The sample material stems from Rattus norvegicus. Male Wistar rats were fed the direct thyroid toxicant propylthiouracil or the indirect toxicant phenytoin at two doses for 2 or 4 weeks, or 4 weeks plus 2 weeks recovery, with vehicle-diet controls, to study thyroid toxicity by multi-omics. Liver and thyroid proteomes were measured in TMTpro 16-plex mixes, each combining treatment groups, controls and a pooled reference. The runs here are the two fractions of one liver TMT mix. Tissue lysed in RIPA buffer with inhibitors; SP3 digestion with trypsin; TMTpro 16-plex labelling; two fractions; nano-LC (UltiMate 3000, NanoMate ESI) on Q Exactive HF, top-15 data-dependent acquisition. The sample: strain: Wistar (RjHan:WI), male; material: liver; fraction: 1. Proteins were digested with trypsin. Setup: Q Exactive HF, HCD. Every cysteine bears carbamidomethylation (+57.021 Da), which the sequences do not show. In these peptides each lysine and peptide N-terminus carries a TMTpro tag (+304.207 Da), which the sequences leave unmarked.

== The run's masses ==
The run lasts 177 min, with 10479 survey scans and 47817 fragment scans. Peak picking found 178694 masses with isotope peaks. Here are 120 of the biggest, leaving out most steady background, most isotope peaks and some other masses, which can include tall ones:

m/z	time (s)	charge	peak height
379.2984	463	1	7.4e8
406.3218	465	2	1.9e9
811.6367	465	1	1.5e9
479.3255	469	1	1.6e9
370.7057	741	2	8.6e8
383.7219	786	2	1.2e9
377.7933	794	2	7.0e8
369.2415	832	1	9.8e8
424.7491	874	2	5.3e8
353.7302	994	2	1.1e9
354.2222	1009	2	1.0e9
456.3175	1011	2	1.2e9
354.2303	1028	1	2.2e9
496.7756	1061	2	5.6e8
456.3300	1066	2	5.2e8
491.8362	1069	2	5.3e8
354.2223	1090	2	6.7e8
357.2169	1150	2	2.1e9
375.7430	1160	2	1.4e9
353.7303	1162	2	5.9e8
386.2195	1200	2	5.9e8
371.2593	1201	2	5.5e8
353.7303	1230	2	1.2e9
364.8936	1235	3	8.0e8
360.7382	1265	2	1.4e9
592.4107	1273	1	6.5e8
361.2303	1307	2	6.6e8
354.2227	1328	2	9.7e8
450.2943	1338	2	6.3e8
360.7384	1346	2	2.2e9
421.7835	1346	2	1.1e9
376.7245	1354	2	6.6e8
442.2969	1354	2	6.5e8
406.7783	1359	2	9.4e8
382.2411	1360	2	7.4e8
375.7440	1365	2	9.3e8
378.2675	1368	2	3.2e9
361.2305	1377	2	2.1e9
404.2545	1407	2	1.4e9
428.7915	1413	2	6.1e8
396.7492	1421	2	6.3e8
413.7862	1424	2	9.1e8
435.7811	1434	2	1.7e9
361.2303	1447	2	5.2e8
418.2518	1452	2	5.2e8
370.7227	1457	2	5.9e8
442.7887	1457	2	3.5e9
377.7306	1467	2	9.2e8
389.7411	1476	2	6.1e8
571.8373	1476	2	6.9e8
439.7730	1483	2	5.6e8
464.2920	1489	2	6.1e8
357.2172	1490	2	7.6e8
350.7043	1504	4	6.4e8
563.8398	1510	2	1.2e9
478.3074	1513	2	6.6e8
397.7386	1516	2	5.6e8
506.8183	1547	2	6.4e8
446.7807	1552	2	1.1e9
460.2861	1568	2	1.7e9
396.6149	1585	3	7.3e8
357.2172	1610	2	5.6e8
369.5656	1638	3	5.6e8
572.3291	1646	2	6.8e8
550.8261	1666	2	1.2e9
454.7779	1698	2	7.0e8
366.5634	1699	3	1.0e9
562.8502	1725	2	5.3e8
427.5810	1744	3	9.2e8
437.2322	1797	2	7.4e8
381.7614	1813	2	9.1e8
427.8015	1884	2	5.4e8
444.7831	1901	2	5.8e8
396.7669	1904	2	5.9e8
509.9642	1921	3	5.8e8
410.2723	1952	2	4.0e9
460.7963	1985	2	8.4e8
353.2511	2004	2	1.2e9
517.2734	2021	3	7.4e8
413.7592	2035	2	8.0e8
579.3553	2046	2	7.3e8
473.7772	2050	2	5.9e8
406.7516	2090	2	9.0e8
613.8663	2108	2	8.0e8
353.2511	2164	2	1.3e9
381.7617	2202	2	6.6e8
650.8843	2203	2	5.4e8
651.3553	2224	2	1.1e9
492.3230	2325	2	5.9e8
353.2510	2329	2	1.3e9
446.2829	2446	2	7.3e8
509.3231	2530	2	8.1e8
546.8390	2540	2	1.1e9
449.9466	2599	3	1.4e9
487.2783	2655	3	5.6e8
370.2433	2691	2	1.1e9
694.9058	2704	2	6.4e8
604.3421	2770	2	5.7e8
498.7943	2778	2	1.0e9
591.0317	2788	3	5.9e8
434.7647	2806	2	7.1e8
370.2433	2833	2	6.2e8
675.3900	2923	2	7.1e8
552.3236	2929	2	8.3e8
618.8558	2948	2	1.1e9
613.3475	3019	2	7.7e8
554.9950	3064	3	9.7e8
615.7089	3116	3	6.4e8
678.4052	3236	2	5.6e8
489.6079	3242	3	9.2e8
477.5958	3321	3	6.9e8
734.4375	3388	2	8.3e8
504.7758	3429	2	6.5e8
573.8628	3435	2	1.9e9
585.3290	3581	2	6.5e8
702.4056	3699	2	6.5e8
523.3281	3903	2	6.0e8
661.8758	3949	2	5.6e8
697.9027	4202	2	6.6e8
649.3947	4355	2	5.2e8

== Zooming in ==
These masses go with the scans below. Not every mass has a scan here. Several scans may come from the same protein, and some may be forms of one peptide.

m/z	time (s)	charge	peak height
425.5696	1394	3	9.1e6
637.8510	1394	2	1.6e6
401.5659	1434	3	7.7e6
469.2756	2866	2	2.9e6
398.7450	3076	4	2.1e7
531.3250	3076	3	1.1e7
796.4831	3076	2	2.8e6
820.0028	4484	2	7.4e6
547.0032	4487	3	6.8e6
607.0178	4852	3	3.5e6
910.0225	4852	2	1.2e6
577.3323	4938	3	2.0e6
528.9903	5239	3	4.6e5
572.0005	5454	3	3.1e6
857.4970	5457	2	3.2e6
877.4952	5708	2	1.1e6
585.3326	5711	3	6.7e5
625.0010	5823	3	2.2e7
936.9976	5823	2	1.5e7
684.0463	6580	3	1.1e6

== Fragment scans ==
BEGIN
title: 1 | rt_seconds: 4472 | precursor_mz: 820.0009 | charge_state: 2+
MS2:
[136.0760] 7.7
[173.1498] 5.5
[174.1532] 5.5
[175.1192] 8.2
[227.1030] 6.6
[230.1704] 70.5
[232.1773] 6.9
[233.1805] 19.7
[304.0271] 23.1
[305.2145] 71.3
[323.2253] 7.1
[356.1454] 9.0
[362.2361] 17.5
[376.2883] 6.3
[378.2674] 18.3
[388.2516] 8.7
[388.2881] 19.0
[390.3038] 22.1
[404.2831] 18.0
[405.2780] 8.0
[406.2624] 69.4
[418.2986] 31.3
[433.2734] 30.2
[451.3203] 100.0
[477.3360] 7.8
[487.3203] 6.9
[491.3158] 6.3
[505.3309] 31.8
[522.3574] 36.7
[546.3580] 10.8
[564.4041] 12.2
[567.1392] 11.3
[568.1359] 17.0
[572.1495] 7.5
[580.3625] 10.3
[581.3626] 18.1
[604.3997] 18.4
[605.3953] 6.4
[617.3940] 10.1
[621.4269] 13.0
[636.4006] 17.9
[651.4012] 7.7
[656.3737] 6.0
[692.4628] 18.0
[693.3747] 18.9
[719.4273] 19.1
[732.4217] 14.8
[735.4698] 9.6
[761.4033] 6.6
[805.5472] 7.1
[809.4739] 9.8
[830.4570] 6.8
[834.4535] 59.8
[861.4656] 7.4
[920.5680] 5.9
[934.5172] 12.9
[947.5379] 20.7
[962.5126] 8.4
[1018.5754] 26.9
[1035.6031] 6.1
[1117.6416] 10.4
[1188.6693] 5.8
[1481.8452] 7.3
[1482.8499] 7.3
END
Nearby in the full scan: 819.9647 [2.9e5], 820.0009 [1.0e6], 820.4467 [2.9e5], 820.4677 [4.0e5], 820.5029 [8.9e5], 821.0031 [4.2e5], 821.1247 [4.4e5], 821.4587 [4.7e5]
Interpreted peaks:
451.3203: y1
564.4041: y2
433.2734: b1
546.3580: b2
617.3940: b3
732.4217: b4
861.4656: b5
962.5126: b6
405.2780: a1
934.5172: a6
305.2145: intact tag
Best match: QLADETLLK, 0.95

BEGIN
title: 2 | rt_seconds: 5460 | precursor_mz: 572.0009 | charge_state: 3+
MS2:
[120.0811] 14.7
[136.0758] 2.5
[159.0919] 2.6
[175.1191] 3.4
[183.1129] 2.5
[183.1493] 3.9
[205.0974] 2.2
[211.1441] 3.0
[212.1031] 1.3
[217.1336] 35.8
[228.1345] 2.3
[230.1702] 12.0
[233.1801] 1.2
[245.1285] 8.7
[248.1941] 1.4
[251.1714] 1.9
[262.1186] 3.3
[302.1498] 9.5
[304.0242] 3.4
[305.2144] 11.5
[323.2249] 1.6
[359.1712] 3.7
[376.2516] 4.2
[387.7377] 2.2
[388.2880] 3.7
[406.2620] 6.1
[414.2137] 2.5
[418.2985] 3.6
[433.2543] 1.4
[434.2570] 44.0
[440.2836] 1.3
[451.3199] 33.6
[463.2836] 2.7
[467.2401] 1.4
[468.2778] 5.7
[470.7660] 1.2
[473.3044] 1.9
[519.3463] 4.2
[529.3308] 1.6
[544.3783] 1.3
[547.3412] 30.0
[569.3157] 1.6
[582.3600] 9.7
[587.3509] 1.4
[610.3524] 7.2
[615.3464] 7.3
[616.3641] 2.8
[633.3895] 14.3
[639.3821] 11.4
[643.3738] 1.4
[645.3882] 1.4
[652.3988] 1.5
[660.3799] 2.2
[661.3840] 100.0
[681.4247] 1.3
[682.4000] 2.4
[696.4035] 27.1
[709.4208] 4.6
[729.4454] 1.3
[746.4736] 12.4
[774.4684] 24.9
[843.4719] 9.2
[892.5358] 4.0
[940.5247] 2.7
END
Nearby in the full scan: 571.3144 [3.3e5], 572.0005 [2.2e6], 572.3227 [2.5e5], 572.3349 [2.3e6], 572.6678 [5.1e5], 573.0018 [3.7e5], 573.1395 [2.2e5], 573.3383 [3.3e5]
Interpreted peaks:
451.3199: y1
582.3600: y2
639.3821: y3
696.4035: y4
843.4719: y5
940.5247: y6
470.7660: y6 2+
434.2570: b1
547.3412: b2
661.3840: b3
774.4684: b4
529.3308: b2-H2O
643.3738: b3-H2O
406.2620: a1
519.3463: a2
633.3895: a3
746.4736: a4
183.1493: int(LP-CO)
205.0974: int(FG)
211.1441: int(LP)
217.1336: int(PF-CO)
228.1345: int(LN)
245.1285: int(PF)
262.1186: int(FGG)
302.1498: int(PFG)
359.1712: int(PFGG)
120.0811: F immonium
305.2144: intact tag
Best match: ELNLPFGGMK, 0.99

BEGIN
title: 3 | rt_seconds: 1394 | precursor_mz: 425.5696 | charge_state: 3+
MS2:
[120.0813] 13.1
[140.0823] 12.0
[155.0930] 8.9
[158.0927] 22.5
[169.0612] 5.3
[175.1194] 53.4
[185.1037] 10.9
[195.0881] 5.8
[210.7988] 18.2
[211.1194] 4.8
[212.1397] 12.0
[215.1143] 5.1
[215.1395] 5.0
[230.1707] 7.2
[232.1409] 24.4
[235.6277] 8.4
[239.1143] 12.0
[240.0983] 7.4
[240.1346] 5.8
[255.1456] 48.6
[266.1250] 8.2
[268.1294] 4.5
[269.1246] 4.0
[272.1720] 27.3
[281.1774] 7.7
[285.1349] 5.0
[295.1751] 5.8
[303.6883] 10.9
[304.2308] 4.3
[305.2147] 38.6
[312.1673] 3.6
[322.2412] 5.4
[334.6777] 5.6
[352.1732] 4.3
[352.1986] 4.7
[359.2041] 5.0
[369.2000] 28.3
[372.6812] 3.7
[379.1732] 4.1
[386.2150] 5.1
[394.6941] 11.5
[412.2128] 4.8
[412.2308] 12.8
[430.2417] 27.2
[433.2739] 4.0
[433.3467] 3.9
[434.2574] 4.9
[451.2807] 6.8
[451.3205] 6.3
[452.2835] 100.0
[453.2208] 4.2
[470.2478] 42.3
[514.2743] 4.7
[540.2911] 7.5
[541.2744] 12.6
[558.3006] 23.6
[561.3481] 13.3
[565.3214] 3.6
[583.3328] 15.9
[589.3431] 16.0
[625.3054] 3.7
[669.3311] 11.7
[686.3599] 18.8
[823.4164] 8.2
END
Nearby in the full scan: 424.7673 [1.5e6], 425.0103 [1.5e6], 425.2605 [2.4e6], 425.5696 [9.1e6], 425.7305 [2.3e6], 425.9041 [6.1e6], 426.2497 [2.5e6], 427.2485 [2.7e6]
Interpreted peaks:
175.1194: y1
272.1720: y2
430.2417: y4
558.3006: y5
686.3599: y6
823.4164: y7
412.2128: y7 2+
452.2835: b1
589.3431: b2
295.1751: b2 2+
359.2041: b3 2+
158.0927: y1-NH3
255.1456: y2-NH3
412.2308: y4-H2O
540.2911: y5-H2O
541.2744: y5-NH3
669.3311: y6-NH3
334.6777: y6-H2O 2+
561.3481: a2
266.1250: int(HQ)
120.0813: F immonium
305.2147: intact tag
Best match: FHQQGTPR, 0.99

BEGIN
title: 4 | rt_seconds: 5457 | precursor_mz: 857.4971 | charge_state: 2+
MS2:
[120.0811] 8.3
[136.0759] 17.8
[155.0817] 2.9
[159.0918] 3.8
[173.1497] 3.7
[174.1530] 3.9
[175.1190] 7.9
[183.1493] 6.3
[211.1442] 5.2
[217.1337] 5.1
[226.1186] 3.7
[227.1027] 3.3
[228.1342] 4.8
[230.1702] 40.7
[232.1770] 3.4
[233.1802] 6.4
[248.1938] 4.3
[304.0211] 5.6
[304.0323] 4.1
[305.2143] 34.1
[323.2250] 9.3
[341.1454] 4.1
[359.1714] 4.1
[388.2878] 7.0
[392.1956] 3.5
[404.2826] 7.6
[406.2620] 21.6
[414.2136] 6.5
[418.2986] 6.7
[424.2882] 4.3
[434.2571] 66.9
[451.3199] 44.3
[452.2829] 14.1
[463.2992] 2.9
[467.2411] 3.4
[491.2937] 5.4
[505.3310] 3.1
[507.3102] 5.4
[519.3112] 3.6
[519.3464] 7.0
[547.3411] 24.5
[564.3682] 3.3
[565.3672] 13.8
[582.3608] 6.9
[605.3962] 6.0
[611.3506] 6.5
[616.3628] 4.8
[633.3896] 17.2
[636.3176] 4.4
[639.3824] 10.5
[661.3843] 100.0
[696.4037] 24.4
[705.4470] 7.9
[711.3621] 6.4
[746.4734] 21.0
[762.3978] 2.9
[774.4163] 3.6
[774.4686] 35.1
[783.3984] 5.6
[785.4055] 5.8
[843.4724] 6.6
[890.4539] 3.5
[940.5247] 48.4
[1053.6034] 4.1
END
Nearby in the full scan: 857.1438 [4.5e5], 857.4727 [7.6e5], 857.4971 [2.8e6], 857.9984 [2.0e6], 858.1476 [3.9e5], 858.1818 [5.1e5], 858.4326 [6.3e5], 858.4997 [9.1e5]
The same neutral mass as scan 2, in a different charge state and at about the same time. Shared peaks include that scan's b3, b4, y1, y2, y3, y4, y5 and y6.
Interpreted peaks:
451.3199: y1
582.3608: y2
639.3824: y3
696.4037: y4
843.4724: y5
940.5247: y6
1053.6034: y7
434.2571: b1
547.3411: b2
661.3843: b3
774.4686: b4
406.2620: a1
519.3464: a2
633.3896: a3
746.4734: a4
183.1493: int(LP-CO)
211.1442: int(LP)
228.1342: int(LN)
359.1714: int(PFGG)
120.0811: F immonium
305.2143: intact tag
Best match: ELNLPFGGMK, 0.99

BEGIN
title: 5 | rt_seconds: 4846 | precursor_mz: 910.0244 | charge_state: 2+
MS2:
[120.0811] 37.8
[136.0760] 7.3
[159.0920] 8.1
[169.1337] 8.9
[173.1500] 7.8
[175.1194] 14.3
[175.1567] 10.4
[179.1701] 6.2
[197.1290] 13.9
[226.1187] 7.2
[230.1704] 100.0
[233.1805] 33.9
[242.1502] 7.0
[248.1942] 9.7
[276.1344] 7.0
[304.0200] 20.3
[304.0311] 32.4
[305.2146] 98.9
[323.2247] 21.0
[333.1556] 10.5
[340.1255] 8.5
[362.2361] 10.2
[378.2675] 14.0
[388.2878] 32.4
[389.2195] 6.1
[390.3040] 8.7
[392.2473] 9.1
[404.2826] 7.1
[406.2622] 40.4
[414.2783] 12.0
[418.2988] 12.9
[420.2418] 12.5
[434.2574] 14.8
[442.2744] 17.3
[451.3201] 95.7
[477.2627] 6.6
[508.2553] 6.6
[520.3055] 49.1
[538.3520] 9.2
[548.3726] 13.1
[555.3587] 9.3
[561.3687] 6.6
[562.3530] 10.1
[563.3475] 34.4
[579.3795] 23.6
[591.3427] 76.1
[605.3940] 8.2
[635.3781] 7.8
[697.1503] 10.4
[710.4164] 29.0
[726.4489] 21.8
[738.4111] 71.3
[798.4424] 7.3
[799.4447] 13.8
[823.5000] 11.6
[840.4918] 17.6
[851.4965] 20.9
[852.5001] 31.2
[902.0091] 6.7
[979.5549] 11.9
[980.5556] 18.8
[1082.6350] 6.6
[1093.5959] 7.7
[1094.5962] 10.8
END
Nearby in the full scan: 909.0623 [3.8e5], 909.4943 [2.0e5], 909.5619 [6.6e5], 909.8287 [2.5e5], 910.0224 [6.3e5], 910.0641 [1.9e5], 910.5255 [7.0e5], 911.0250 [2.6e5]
Interpreted peaks:
451.3201: y1
579.3795: y2
726.4489: y3
840.4918: y4
406.2622: b1
520.3055: b2
591.3427: b3
738.4111: b4
851.4965: b5
979.5549: b6
1093.5959: b7
561.3687: y2-H2O
562.3530: y2-NH3
378.2675: a1
563.3475: a3
710.4164: a4
823.5000: a5
242.1502: int(LQ)
276.1344: int(FQ)
333.1556: int(NAF)
389.2195: int(FLQ)
120.0811: F immonium
305.2146: intact tag
Best match: TNAFLQNFQK, 0.99

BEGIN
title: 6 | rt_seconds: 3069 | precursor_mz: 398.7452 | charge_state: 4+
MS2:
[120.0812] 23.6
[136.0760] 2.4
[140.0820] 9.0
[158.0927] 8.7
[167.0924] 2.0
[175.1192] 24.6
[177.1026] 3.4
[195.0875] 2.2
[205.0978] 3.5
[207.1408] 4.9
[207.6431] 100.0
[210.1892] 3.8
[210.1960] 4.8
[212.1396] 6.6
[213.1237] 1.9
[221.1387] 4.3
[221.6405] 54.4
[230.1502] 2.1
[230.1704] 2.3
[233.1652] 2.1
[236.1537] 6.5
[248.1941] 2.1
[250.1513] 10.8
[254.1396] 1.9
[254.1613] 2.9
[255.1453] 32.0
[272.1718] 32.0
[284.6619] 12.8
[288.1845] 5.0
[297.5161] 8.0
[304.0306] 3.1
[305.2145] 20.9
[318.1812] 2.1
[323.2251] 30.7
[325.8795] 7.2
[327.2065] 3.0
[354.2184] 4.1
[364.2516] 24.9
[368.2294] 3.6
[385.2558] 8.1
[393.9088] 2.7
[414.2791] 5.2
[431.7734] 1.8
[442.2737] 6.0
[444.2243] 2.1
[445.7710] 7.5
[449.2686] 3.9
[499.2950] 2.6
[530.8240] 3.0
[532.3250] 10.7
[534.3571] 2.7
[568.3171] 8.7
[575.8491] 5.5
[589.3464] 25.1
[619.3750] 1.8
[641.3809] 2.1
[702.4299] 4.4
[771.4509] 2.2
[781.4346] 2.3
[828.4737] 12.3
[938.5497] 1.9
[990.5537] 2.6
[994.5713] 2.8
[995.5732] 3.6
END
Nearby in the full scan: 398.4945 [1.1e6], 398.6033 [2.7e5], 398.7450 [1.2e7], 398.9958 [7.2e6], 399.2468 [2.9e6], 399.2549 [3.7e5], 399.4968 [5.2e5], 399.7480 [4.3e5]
Interpreted peaks:
175.1192: y1
272.1718: y2
532.3250: y4
575.8491: y7 2+
442.2737: b1
221.6405: b1 2+
530.8240: b4 2+
354.2184: b4 3+
158.0927: y1-NH3
254.1613: y2-H2O
255.1453: y2-NH3
414.2791: a1
619.3750: int(DAK)
120.0812: F immonium
305.2145: intact tag
Best match: HDAKLFPR, 0.90

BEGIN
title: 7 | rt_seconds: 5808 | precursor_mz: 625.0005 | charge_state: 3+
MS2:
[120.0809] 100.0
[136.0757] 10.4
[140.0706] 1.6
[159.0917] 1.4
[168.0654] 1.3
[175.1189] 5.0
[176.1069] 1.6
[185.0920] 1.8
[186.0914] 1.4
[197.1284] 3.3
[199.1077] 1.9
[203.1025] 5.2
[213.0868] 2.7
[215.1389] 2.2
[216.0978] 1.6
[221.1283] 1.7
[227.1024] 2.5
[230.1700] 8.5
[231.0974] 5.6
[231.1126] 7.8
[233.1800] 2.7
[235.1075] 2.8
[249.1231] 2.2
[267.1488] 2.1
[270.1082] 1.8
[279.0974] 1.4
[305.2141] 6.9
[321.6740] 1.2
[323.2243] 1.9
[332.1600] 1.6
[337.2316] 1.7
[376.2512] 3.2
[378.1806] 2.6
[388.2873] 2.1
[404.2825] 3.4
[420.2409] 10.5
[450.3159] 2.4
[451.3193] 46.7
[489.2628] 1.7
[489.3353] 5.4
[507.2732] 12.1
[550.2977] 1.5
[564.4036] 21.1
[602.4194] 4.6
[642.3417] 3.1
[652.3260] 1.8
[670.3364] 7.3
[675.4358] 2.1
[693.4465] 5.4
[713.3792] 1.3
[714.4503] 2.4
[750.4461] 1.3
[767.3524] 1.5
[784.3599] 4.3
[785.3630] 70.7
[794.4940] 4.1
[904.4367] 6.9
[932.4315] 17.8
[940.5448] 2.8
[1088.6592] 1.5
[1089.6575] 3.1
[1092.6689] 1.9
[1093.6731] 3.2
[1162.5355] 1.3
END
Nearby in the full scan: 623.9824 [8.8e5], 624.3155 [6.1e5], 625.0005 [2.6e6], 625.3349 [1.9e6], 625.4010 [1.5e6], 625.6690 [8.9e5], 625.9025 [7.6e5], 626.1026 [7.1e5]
Interpreted peaks:
451.3193: y1
564.4036: y2
693.4465: y3
794.4940: y4
420.2409: b1
507.2732: b2
670.3364: b3
785.3630: b4
932.4315: b5
675.4358: y3-H2O
489.2628: b2-H2O
652.3260: b3-H2O
767.3524: b4-H2O
1162.5355: b7-H2O
642.3417: a3
904.4367: a5
203.1025: int(TE-CO)
213.0868: int(TE-H2O)
221.1283: int(FT-CO)
231.0974: int(TE)
231.1126: int(FT-H2O)
249.1231: int(FT)
279.0974: int(YD)
120.0809: F immonium
136.0757: Y immonium
305.2141: intact tag
Best match: DSYDFFTEIK, 0.99

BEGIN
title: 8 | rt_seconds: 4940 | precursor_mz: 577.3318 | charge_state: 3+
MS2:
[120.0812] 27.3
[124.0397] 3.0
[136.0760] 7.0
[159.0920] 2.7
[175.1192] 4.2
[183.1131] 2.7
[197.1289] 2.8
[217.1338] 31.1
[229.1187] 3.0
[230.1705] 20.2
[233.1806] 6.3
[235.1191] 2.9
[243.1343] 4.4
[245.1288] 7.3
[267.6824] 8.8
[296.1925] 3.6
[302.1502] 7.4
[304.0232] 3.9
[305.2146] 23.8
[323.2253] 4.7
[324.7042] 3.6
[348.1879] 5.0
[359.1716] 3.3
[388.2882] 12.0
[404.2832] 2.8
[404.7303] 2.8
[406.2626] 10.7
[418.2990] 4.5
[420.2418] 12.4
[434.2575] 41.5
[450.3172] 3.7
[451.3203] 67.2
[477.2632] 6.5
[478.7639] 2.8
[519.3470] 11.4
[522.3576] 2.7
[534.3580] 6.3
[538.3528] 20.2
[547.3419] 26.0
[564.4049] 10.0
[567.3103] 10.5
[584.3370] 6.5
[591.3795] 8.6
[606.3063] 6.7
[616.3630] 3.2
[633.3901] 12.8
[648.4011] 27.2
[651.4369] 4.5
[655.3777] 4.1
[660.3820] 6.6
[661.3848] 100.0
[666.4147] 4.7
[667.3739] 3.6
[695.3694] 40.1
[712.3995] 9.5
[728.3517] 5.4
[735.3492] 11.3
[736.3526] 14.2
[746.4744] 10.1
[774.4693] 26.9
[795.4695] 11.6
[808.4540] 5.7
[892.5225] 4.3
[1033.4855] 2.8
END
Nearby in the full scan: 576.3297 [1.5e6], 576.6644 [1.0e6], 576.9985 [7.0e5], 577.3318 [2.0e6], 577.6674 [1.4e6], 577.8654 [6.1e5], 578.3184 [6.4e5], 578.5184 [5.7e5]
Compared with scan 2, the neutral mass is about 15.99 Da heavier. Shared peaks include scan 2's b1, b2, b3, b4 and y1. Moved by the same mass, divided by the ion's charge: that scan's y3 to 655.3777, y4 to 712.3995, y6 2+ to 478.7639.
Interpreted peaks:
451.3203: y1
655.3777: y3
712.3995: y4
478.7639: y6 2+
434.2575: b1
547.3419: b2
661.3848: b3
774.4693: b4
534.3580: y2-CH4SO
591.3795: y3-CH4SO
648.4011: y4-CH4SO
695.3694: y4-NH3
348.1879: y4-NH3 2+
795.4695: y5-CH4SO
892.5225: y6-CH4SO
406.2626: a1
519.3470: a2
633.3901: a3
746.4744: a4
217.1338: int(PF-CO)
245.1288: int(PF)
302.1502: int(PFG)
359.1716: int(PFGG)
120.0812: F immonium
305.2146: intact tag
Best match: ELNLPFGGM[Oxidation]K, 0.99

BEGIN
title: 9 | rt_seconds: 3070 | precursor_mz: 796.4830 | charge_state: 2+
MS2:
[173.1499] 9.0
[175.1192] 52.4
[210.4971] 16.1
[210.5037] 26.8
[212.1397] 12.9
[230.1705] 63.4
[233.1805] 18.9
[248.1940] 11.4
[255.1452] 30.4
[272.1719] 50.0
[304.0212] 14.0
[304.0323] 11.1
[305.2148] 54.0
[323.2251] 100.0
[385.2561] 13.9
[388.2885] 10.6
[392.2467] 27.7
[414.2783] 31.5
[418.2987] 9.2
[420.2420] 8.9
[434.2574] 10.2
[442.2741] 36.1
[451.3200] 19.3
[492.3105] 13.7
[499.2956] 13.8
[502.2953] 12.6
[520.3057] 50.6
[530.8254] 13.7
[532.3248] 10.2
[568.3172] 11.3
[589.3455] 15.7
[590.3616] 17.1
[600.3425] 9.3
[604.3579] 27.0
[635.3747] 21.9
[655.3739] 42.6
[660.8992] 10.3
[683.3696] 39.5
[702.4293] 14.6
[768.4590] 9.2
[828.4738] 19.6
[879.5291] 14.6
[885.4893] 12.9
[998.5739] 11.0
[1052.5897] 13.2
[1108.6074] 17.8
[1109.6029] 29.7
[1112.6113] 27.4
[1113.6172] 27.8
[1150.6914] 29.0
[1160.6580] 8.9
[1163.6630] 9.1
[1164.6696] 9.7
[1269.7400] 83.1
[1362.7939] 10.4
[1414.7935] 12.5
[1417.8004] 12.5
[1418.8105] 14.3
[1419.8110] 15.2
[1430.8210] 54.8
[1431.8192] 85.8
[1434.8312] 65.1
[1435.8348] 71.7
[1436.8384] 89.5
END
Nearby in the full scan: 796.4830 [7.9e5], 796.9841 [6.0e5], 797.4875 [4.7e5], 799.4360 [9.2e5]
Same neutral mass as scan 6, at another charge and at about the same time. Recurring here: scan 6's b1, b4 2+, y1, y2 and y4.
Interpreted peaks:
175.1192: y1
272.1719: y2
532.3248: y4
1150.6914: y7
442.2741: b1
530.8254: b4 2+
660.8992: b6 2+
255.1452: y2-NH3
414.2783: a1
600.3425: a3
305.2148: intact tag
Best match: HDAKLFPR, 0.85 / anything else, 0.15

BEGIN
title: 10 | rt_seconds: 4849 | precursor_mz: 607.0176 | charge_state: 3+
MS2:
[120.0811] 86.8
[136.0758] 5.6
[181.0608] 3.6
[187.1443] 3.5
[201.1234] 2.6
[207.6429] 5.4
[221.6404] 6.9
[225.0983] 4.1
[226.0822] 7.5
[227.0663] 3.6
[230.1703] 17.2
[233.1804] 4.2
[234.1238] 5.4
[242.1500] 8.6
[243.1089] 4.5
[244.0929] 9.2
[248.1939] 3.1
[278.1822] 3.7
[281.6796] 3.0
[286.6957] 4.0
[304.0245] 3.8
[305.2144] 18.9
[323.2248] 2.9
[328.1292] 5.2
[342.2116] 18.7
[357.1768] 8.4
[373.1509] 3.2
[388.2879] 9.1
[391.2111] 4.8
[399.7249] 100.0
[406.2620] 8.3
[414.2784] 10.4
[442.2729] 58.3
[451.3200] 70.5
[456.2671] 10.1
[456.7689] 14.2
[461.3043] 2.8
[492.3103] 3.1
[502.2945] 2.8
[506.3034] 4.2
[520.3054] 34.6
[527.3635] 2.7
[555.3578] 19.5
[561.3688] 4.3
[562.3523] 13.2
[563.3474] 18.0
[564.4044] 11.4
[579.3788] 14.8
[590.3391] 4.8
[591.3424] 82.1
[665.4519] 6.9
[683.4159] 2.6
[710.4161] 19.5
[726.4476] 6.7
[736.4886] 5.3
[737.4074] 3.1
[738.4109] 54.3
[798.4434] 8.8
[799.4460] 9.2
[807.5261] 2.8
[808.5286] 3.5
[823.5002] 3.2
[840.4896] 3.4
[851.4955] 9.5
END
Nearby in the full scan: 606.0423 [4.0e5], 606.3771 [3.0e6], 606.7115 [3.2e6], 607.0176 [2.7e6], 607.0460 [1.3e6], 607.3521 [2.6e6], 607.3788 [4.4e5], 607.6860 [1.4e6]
The same neutral mass as scan 5, at another charge and at about the same time. Shared peaks include that scan's b2, b3, b4, b5, y1, y2, y3 and y4.
Interpreted peaks:
451.3200: y1
579.3788: y2
726.4476: y3
840.4896: y4
406.2620: b1
520.3054: b2
591.3424: b3
738.4109: b4
851.4955: b5
561.3688: y2-H2O
562.3523: y2-NH3
281.6796: y2-NH3 2+
502.2945: b2-H2O
492.3103: a2
563.3474: a3
710.4161: a4
823.5002: a5
242.1500: int(LQ)
243.1089: int(QN)
120.0811: F immonium
305.2144: intact tag
Best match: TNAFLQNFQK, 0.99
Further peaks fit a co-eluting peptide: HIQDIVAATLK (3+, m/z 606.38): b2 555.3578, y2 564.4044, y3 665.4519, b3 683.4159, y4 736.4886, b4 798.4434, y5 807.5261

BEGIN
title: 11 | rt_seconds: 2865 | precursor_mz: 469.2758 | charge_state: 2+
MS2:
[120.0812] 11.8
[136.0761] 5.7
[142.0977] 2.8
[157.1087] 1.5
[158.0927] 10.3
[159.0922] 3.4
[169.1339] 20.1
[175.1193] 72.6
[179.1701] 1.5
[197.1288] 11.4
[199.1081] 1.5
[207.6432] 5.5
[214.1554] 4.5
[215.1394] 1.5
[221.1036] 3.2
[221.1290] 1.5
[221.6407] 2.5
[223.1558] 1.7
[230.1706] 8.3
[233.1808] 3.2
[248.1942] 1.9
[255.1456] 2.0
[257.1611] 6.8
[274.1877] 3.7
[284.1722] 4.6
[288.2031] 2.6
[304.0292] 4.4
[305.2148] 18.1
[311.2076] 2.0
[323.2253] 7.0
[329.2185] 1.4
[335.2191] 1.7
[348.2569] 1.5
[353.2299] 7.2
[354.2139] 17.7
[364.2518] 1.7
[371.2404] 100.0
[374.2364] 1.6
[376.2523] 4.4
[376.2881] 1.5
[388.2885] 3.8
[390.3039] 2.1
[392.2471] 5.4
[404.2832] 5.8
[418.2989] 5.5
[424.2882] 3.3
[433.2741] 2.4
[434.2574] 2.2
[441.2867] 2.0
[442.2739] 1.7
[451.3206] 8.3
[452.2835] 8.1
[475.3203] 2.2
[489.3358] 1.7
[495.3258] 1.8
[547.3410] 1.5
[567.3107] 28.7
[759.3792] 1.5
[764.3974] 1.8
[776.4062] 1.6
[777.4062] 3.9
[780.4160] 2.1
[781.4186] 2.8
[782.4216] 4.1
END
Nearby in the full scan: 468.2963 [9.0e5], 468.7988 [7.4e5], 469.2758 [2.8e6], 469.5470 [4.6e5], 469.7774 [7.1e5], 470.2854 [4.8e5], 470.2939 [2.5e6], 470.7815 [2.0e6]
Interpreted peaks: -
Best match: no confident match

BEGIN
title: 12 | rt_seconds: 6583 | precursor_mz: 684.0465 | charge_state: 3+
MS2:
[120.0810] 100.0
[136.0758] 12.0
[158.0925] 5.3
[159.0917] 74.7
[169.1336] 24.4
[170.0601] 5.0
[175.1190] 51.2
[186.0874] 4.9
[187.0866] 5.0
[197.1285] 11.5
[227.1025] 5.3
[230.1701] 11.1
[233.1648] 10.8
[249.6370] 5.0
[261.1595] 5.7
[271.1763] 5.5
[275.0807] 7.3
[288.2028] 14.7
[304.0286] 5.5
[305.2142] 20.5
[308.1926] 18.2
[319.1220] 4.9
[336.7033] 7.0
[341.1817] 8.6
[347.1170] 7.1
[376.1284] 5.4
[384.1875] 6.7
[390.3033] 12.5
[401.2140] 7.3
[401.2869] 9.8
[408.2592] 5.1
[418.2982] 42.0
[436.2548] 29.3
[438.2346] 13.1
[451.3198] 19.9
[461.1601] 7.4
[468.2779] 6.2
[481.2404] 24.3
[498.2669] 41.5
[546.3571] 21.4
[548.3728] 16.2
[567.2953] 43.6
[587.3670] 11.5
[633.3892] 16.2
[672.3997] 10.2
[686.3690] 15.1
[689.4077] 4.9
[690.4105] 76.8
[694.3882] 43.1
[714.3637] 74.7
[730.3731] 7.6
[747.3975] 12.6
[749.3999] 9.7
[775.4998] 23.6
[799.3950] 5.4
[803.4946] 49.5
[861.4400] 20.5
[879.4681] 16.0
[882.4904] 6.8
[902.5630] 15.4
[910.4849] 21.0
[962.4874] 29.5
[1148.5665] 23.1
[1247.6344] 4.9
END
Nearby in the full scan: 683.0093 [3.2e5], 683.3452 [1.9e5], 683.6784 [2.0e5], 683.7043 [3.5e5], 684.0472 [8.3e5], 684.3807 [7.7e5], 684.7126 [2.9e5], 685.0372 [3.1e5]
Interpreted peaks:
175.1190: y1
288.2028: y2
401.2869: y3
587.3670: y4
747.3975: y5
861.4400: y6
962.4874: y7
1148.5665: y8
1247.6344: y9
418.2982: b1
546.3571: b2
633.3892: b3
690.4105: b4
803.4946: b5
902.5630: b6
158.0925: y1-NH3
271.1763: y2-NH3
730.3731: y5-NH3
672.3997: b4-H2O
390.3033: a1
775.4998: a5
275.0807: int(NC)
319.1220: int(CW-CO)
347.1170: int(CW)
376.1284: int(TNC)
461.1601: int(NCW)
159.0917: W immonium
305.2142: intact tag
Best match: LQSGLVWTNCWLIR, 0.99

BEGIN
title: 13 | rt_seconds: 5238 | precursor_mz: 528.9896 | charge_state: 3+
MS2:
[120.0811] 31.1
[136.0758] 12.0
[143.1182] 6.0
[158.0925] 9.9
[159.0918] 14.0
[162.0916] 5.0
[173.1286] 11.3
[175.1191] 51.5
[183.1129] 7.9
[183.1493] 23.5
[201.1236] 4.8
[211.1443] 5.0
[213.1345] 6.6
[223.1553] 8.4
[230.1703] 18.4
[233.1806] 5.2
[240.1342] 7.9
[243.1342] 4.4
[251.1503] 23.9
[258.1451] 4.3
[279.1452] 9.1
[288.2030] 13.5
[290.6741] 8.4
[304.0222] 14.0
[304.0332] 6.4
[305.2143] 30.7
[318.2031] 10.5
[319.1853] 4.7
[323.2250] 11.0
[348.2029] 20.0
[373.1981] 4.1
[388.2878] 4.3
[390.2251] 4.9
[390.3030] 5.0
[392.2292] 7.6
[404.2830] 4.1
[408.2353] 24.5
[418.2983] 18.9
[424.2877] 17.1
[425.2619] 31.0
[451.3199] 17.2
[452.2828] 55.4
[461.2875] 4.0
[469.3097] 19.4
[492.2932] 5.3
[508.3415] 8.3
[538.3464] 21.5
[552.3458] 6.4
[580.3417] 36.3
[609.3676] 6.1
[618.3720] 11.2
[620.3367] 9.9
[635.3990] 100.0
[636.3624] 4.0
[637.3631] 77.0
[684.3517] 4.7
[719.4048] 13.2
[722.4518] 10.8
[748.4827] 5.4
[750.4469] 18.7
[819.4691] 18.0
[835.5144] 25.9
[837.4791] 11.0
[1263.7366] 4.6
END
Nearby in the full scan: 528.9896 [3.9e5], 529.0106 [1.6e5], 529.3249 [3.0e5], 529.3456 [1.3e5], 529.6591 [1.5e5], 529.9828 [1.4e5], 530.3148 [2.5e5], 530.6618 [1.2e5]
Interpreted peaks:
175.1191: y1
288.2030: y2
425.2619: y3
213.1345: y3 2+
538.3464: y4
635.3990: y5
318.2031: y5 2+
748.4827: y6
835.5144: y7
452.2828: b1
580.3417: b2
637.3631: b3
750.4469: b4
837.4791: b5
158.0925: y1-NH3
408.2353: y3-NH3
618.3720: y5-NH3
620.3367: b3-NH3
819.4691: b5-H2O
424.2877: a1
552.3458: a2
609.3676: a3
722.4518: a4
173.1286: int(LS-CO)
183.1129: int(LS-H2O)
183.1493: int(LP-CO)
201.1236: int(LS)
211.1443: int(LP)
223.1553: int(IH-CO)
240.1342: int(GLS-H2O)
251.1503: int(IH)
258.1451: int(GLS)
348.2029: int(PIH)
461.2875: int(LPIH)
120.0811: F immonium
305.2143: intact tag
Best match: FQGLSLPIHLR, 0.99

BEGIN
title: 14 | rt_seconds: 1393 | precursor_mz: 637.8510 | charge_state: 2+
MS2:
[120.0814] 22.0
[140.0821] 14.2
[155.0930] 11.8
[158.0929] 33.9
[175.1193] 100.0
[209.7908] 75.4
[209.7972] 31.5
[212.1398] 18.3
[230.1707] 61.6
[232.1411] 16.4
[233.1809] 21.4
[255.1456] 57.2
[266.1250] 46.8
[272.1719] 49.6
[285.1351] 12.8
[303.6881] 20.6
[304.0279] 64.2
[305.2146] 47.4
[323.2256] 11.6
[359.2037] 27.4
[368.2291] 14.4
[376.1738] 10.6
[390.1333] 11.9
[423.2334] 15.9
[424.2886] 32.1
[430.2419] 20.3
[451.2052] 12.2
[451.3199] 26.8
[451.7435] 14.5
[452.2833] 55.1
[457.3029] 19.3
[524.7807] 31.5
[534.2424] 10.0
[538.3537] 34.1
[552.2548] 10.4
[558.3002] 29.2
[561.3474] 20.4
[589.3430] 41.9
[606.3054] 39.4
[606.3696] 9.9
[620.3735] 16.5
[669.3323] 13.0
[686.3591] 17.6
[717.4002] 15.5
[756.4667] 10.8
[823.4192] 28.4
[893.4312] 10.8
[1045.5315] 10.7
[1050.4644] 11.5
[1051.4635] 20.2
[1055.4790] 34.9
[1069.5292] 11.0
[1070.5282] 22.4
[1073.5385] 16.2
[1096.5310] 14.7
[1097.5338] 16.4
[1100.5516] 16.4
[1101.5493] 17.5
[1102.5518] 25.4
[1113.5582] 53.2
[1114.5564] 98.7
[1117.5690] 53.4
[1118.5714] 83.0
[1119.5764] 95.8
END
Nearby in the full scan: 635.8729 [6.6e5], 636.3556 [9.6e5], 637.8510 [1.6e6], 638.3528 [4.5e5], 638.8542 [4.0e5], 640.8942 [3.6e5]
Same neutral mass as scan 3, in a different charge state and at about the same time. The peaks in common include scan 3's b1, b2, y1, y2, y4, y5, y6 and y7.
Interpreted peaks:
175.1193: y1
272.1719: y2
430.2419: y4
558.3002: y5
686.3591: y6
823.4192: y7
452.2833: b1
589.3430: b2
717.4002: b3
423.2334: b4 2+
451.7435: b5 2+
158.0929: y1-NH3
255.1456: y2-NH3
669.3323: y6-NH3
424.2886: a1
561.3474: a2
451.2052: int(HQQG)
120.0814: F immonium
305.2146: intact tag
Best match: FHQQGTPR, 0.99

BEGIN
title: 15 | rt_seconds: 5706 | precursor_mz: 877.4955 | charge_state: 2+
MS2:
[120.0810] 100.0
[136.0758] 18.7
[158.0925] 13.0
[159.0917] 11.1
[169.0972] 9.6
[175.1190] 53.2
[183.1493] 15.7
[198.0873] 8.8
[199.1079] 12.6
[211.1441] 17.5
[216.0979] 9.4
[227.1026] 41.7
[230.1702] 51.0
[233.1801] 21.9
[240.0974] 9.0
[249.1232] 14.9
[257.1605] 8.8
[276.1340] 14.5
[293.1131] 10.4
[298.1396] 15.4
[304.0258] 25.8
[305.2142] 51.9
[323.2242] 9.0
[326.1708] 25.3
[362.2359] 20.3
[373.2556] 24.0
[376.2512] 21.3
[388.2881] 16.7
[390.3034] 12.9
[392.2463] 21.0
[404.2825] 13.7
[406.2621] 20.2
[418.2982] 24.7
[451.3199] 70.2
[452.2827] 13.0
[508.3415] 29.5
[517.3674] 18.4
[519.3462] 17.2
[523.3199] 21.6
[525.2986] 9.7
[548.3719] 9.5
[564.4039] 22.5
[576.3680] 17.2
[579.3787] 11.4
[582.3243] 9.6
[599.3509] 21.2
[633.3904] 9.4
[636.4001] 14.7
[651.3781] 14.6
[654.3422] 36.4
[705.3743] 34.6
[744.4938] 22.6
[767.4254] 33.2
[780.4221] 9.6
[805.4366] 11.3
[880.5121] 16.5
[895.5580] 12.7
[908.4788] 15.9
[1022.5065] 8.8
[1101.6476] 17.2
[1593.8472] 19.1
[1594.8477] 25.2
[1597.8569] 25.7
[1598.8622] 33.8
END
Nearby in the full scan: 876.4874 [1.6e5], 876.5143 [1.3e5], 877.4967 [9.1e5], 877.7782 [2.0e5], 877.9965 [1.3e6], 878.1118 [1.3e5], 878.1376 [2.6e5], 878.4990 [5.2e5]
Interpreted peaks:
175.1190: y1
373.2556: y3
599.3509: y5
362.2359: b1
525.2986: b2
654.3422: b3
767.4254: b4
880.5121: b5
158.0925: y1-NH3
257.1605: y2-NH3
582.3243: y5-NH3
326.1708: int(PEV)
120.0810: F immonium
136.0758: Y immonium
305.2142: intact tag
Best match: GYELLFQPEVVR, 0.99

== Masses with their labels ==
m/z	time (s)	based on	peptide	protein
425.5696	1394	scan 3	FHQQGTPR	Lmnb1
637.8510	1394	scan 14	FHQQGTPR	Lmnb1
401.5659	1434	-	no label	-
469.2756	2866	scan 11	no label	-
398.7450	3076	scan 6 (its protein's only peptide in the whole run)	HDAKLFPR	RCG43289 (A6IVQ7) (rests on one peptide)
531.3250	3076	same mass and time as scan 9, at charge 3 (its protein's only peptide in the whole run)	HDAKLFPR	RCG43289 (A6IVQ7) (rests on one peptide)
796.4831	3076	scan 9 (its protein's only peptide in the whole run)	HDAKLFPR	RCG43289 (A6IVQ7) (rests on one peptide)
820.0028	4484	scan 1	QLADETLLK	Lmnb1
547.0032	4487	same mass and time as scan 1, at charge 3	QLADETLLK	Lmnb1
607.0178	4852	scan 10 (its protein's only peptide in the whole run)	TNAFLQNFQK	Nipsnap3b (rests on one peptide)
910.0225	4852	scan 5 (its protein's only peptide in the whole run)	TNAFLQNFQK	Nipsnap3b (rests on one peptide)
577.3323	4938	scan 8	ELNLPFGGM[Oxidation]K	Aldh8a1
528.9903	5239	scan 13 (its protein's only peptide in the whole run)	FQGLSLPIHLR	Mrpl39 (rests on one peptide)
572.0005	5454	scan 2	ELNLPFGGMK	Aldh8a1
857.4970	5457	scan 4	ELNLPFGGMK	Aldh8a1
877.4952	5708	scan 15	GYELLFQPEVVR	Ctnnd1
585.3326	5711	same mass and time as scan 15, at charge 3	GYELLFQPEVVR	Ctnnd1
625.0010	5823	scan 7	DSYDFFTEIK	Aldh8a1
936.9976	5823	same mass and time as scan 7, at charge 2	DSYDFFTEIK	Aldh8a1
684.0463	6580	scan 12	LQSGLVWTNCWLIR	Aldh8a1

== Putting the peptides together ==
- Scans 1, 3 and 14: 2 peptides of Lamin-B1 (Lmnb1, P70615). These scans cover residues 183-191 and 571-578 of its 587 residues.
- Scans 2, 4, 7, 8 and 12: 3 peptides of 2-aminomuconic semialdehyde dehydrogenase (Aldh8a1, D3ZXY4). These scans cover residues 438-461 and 472-481 of its 487 residues.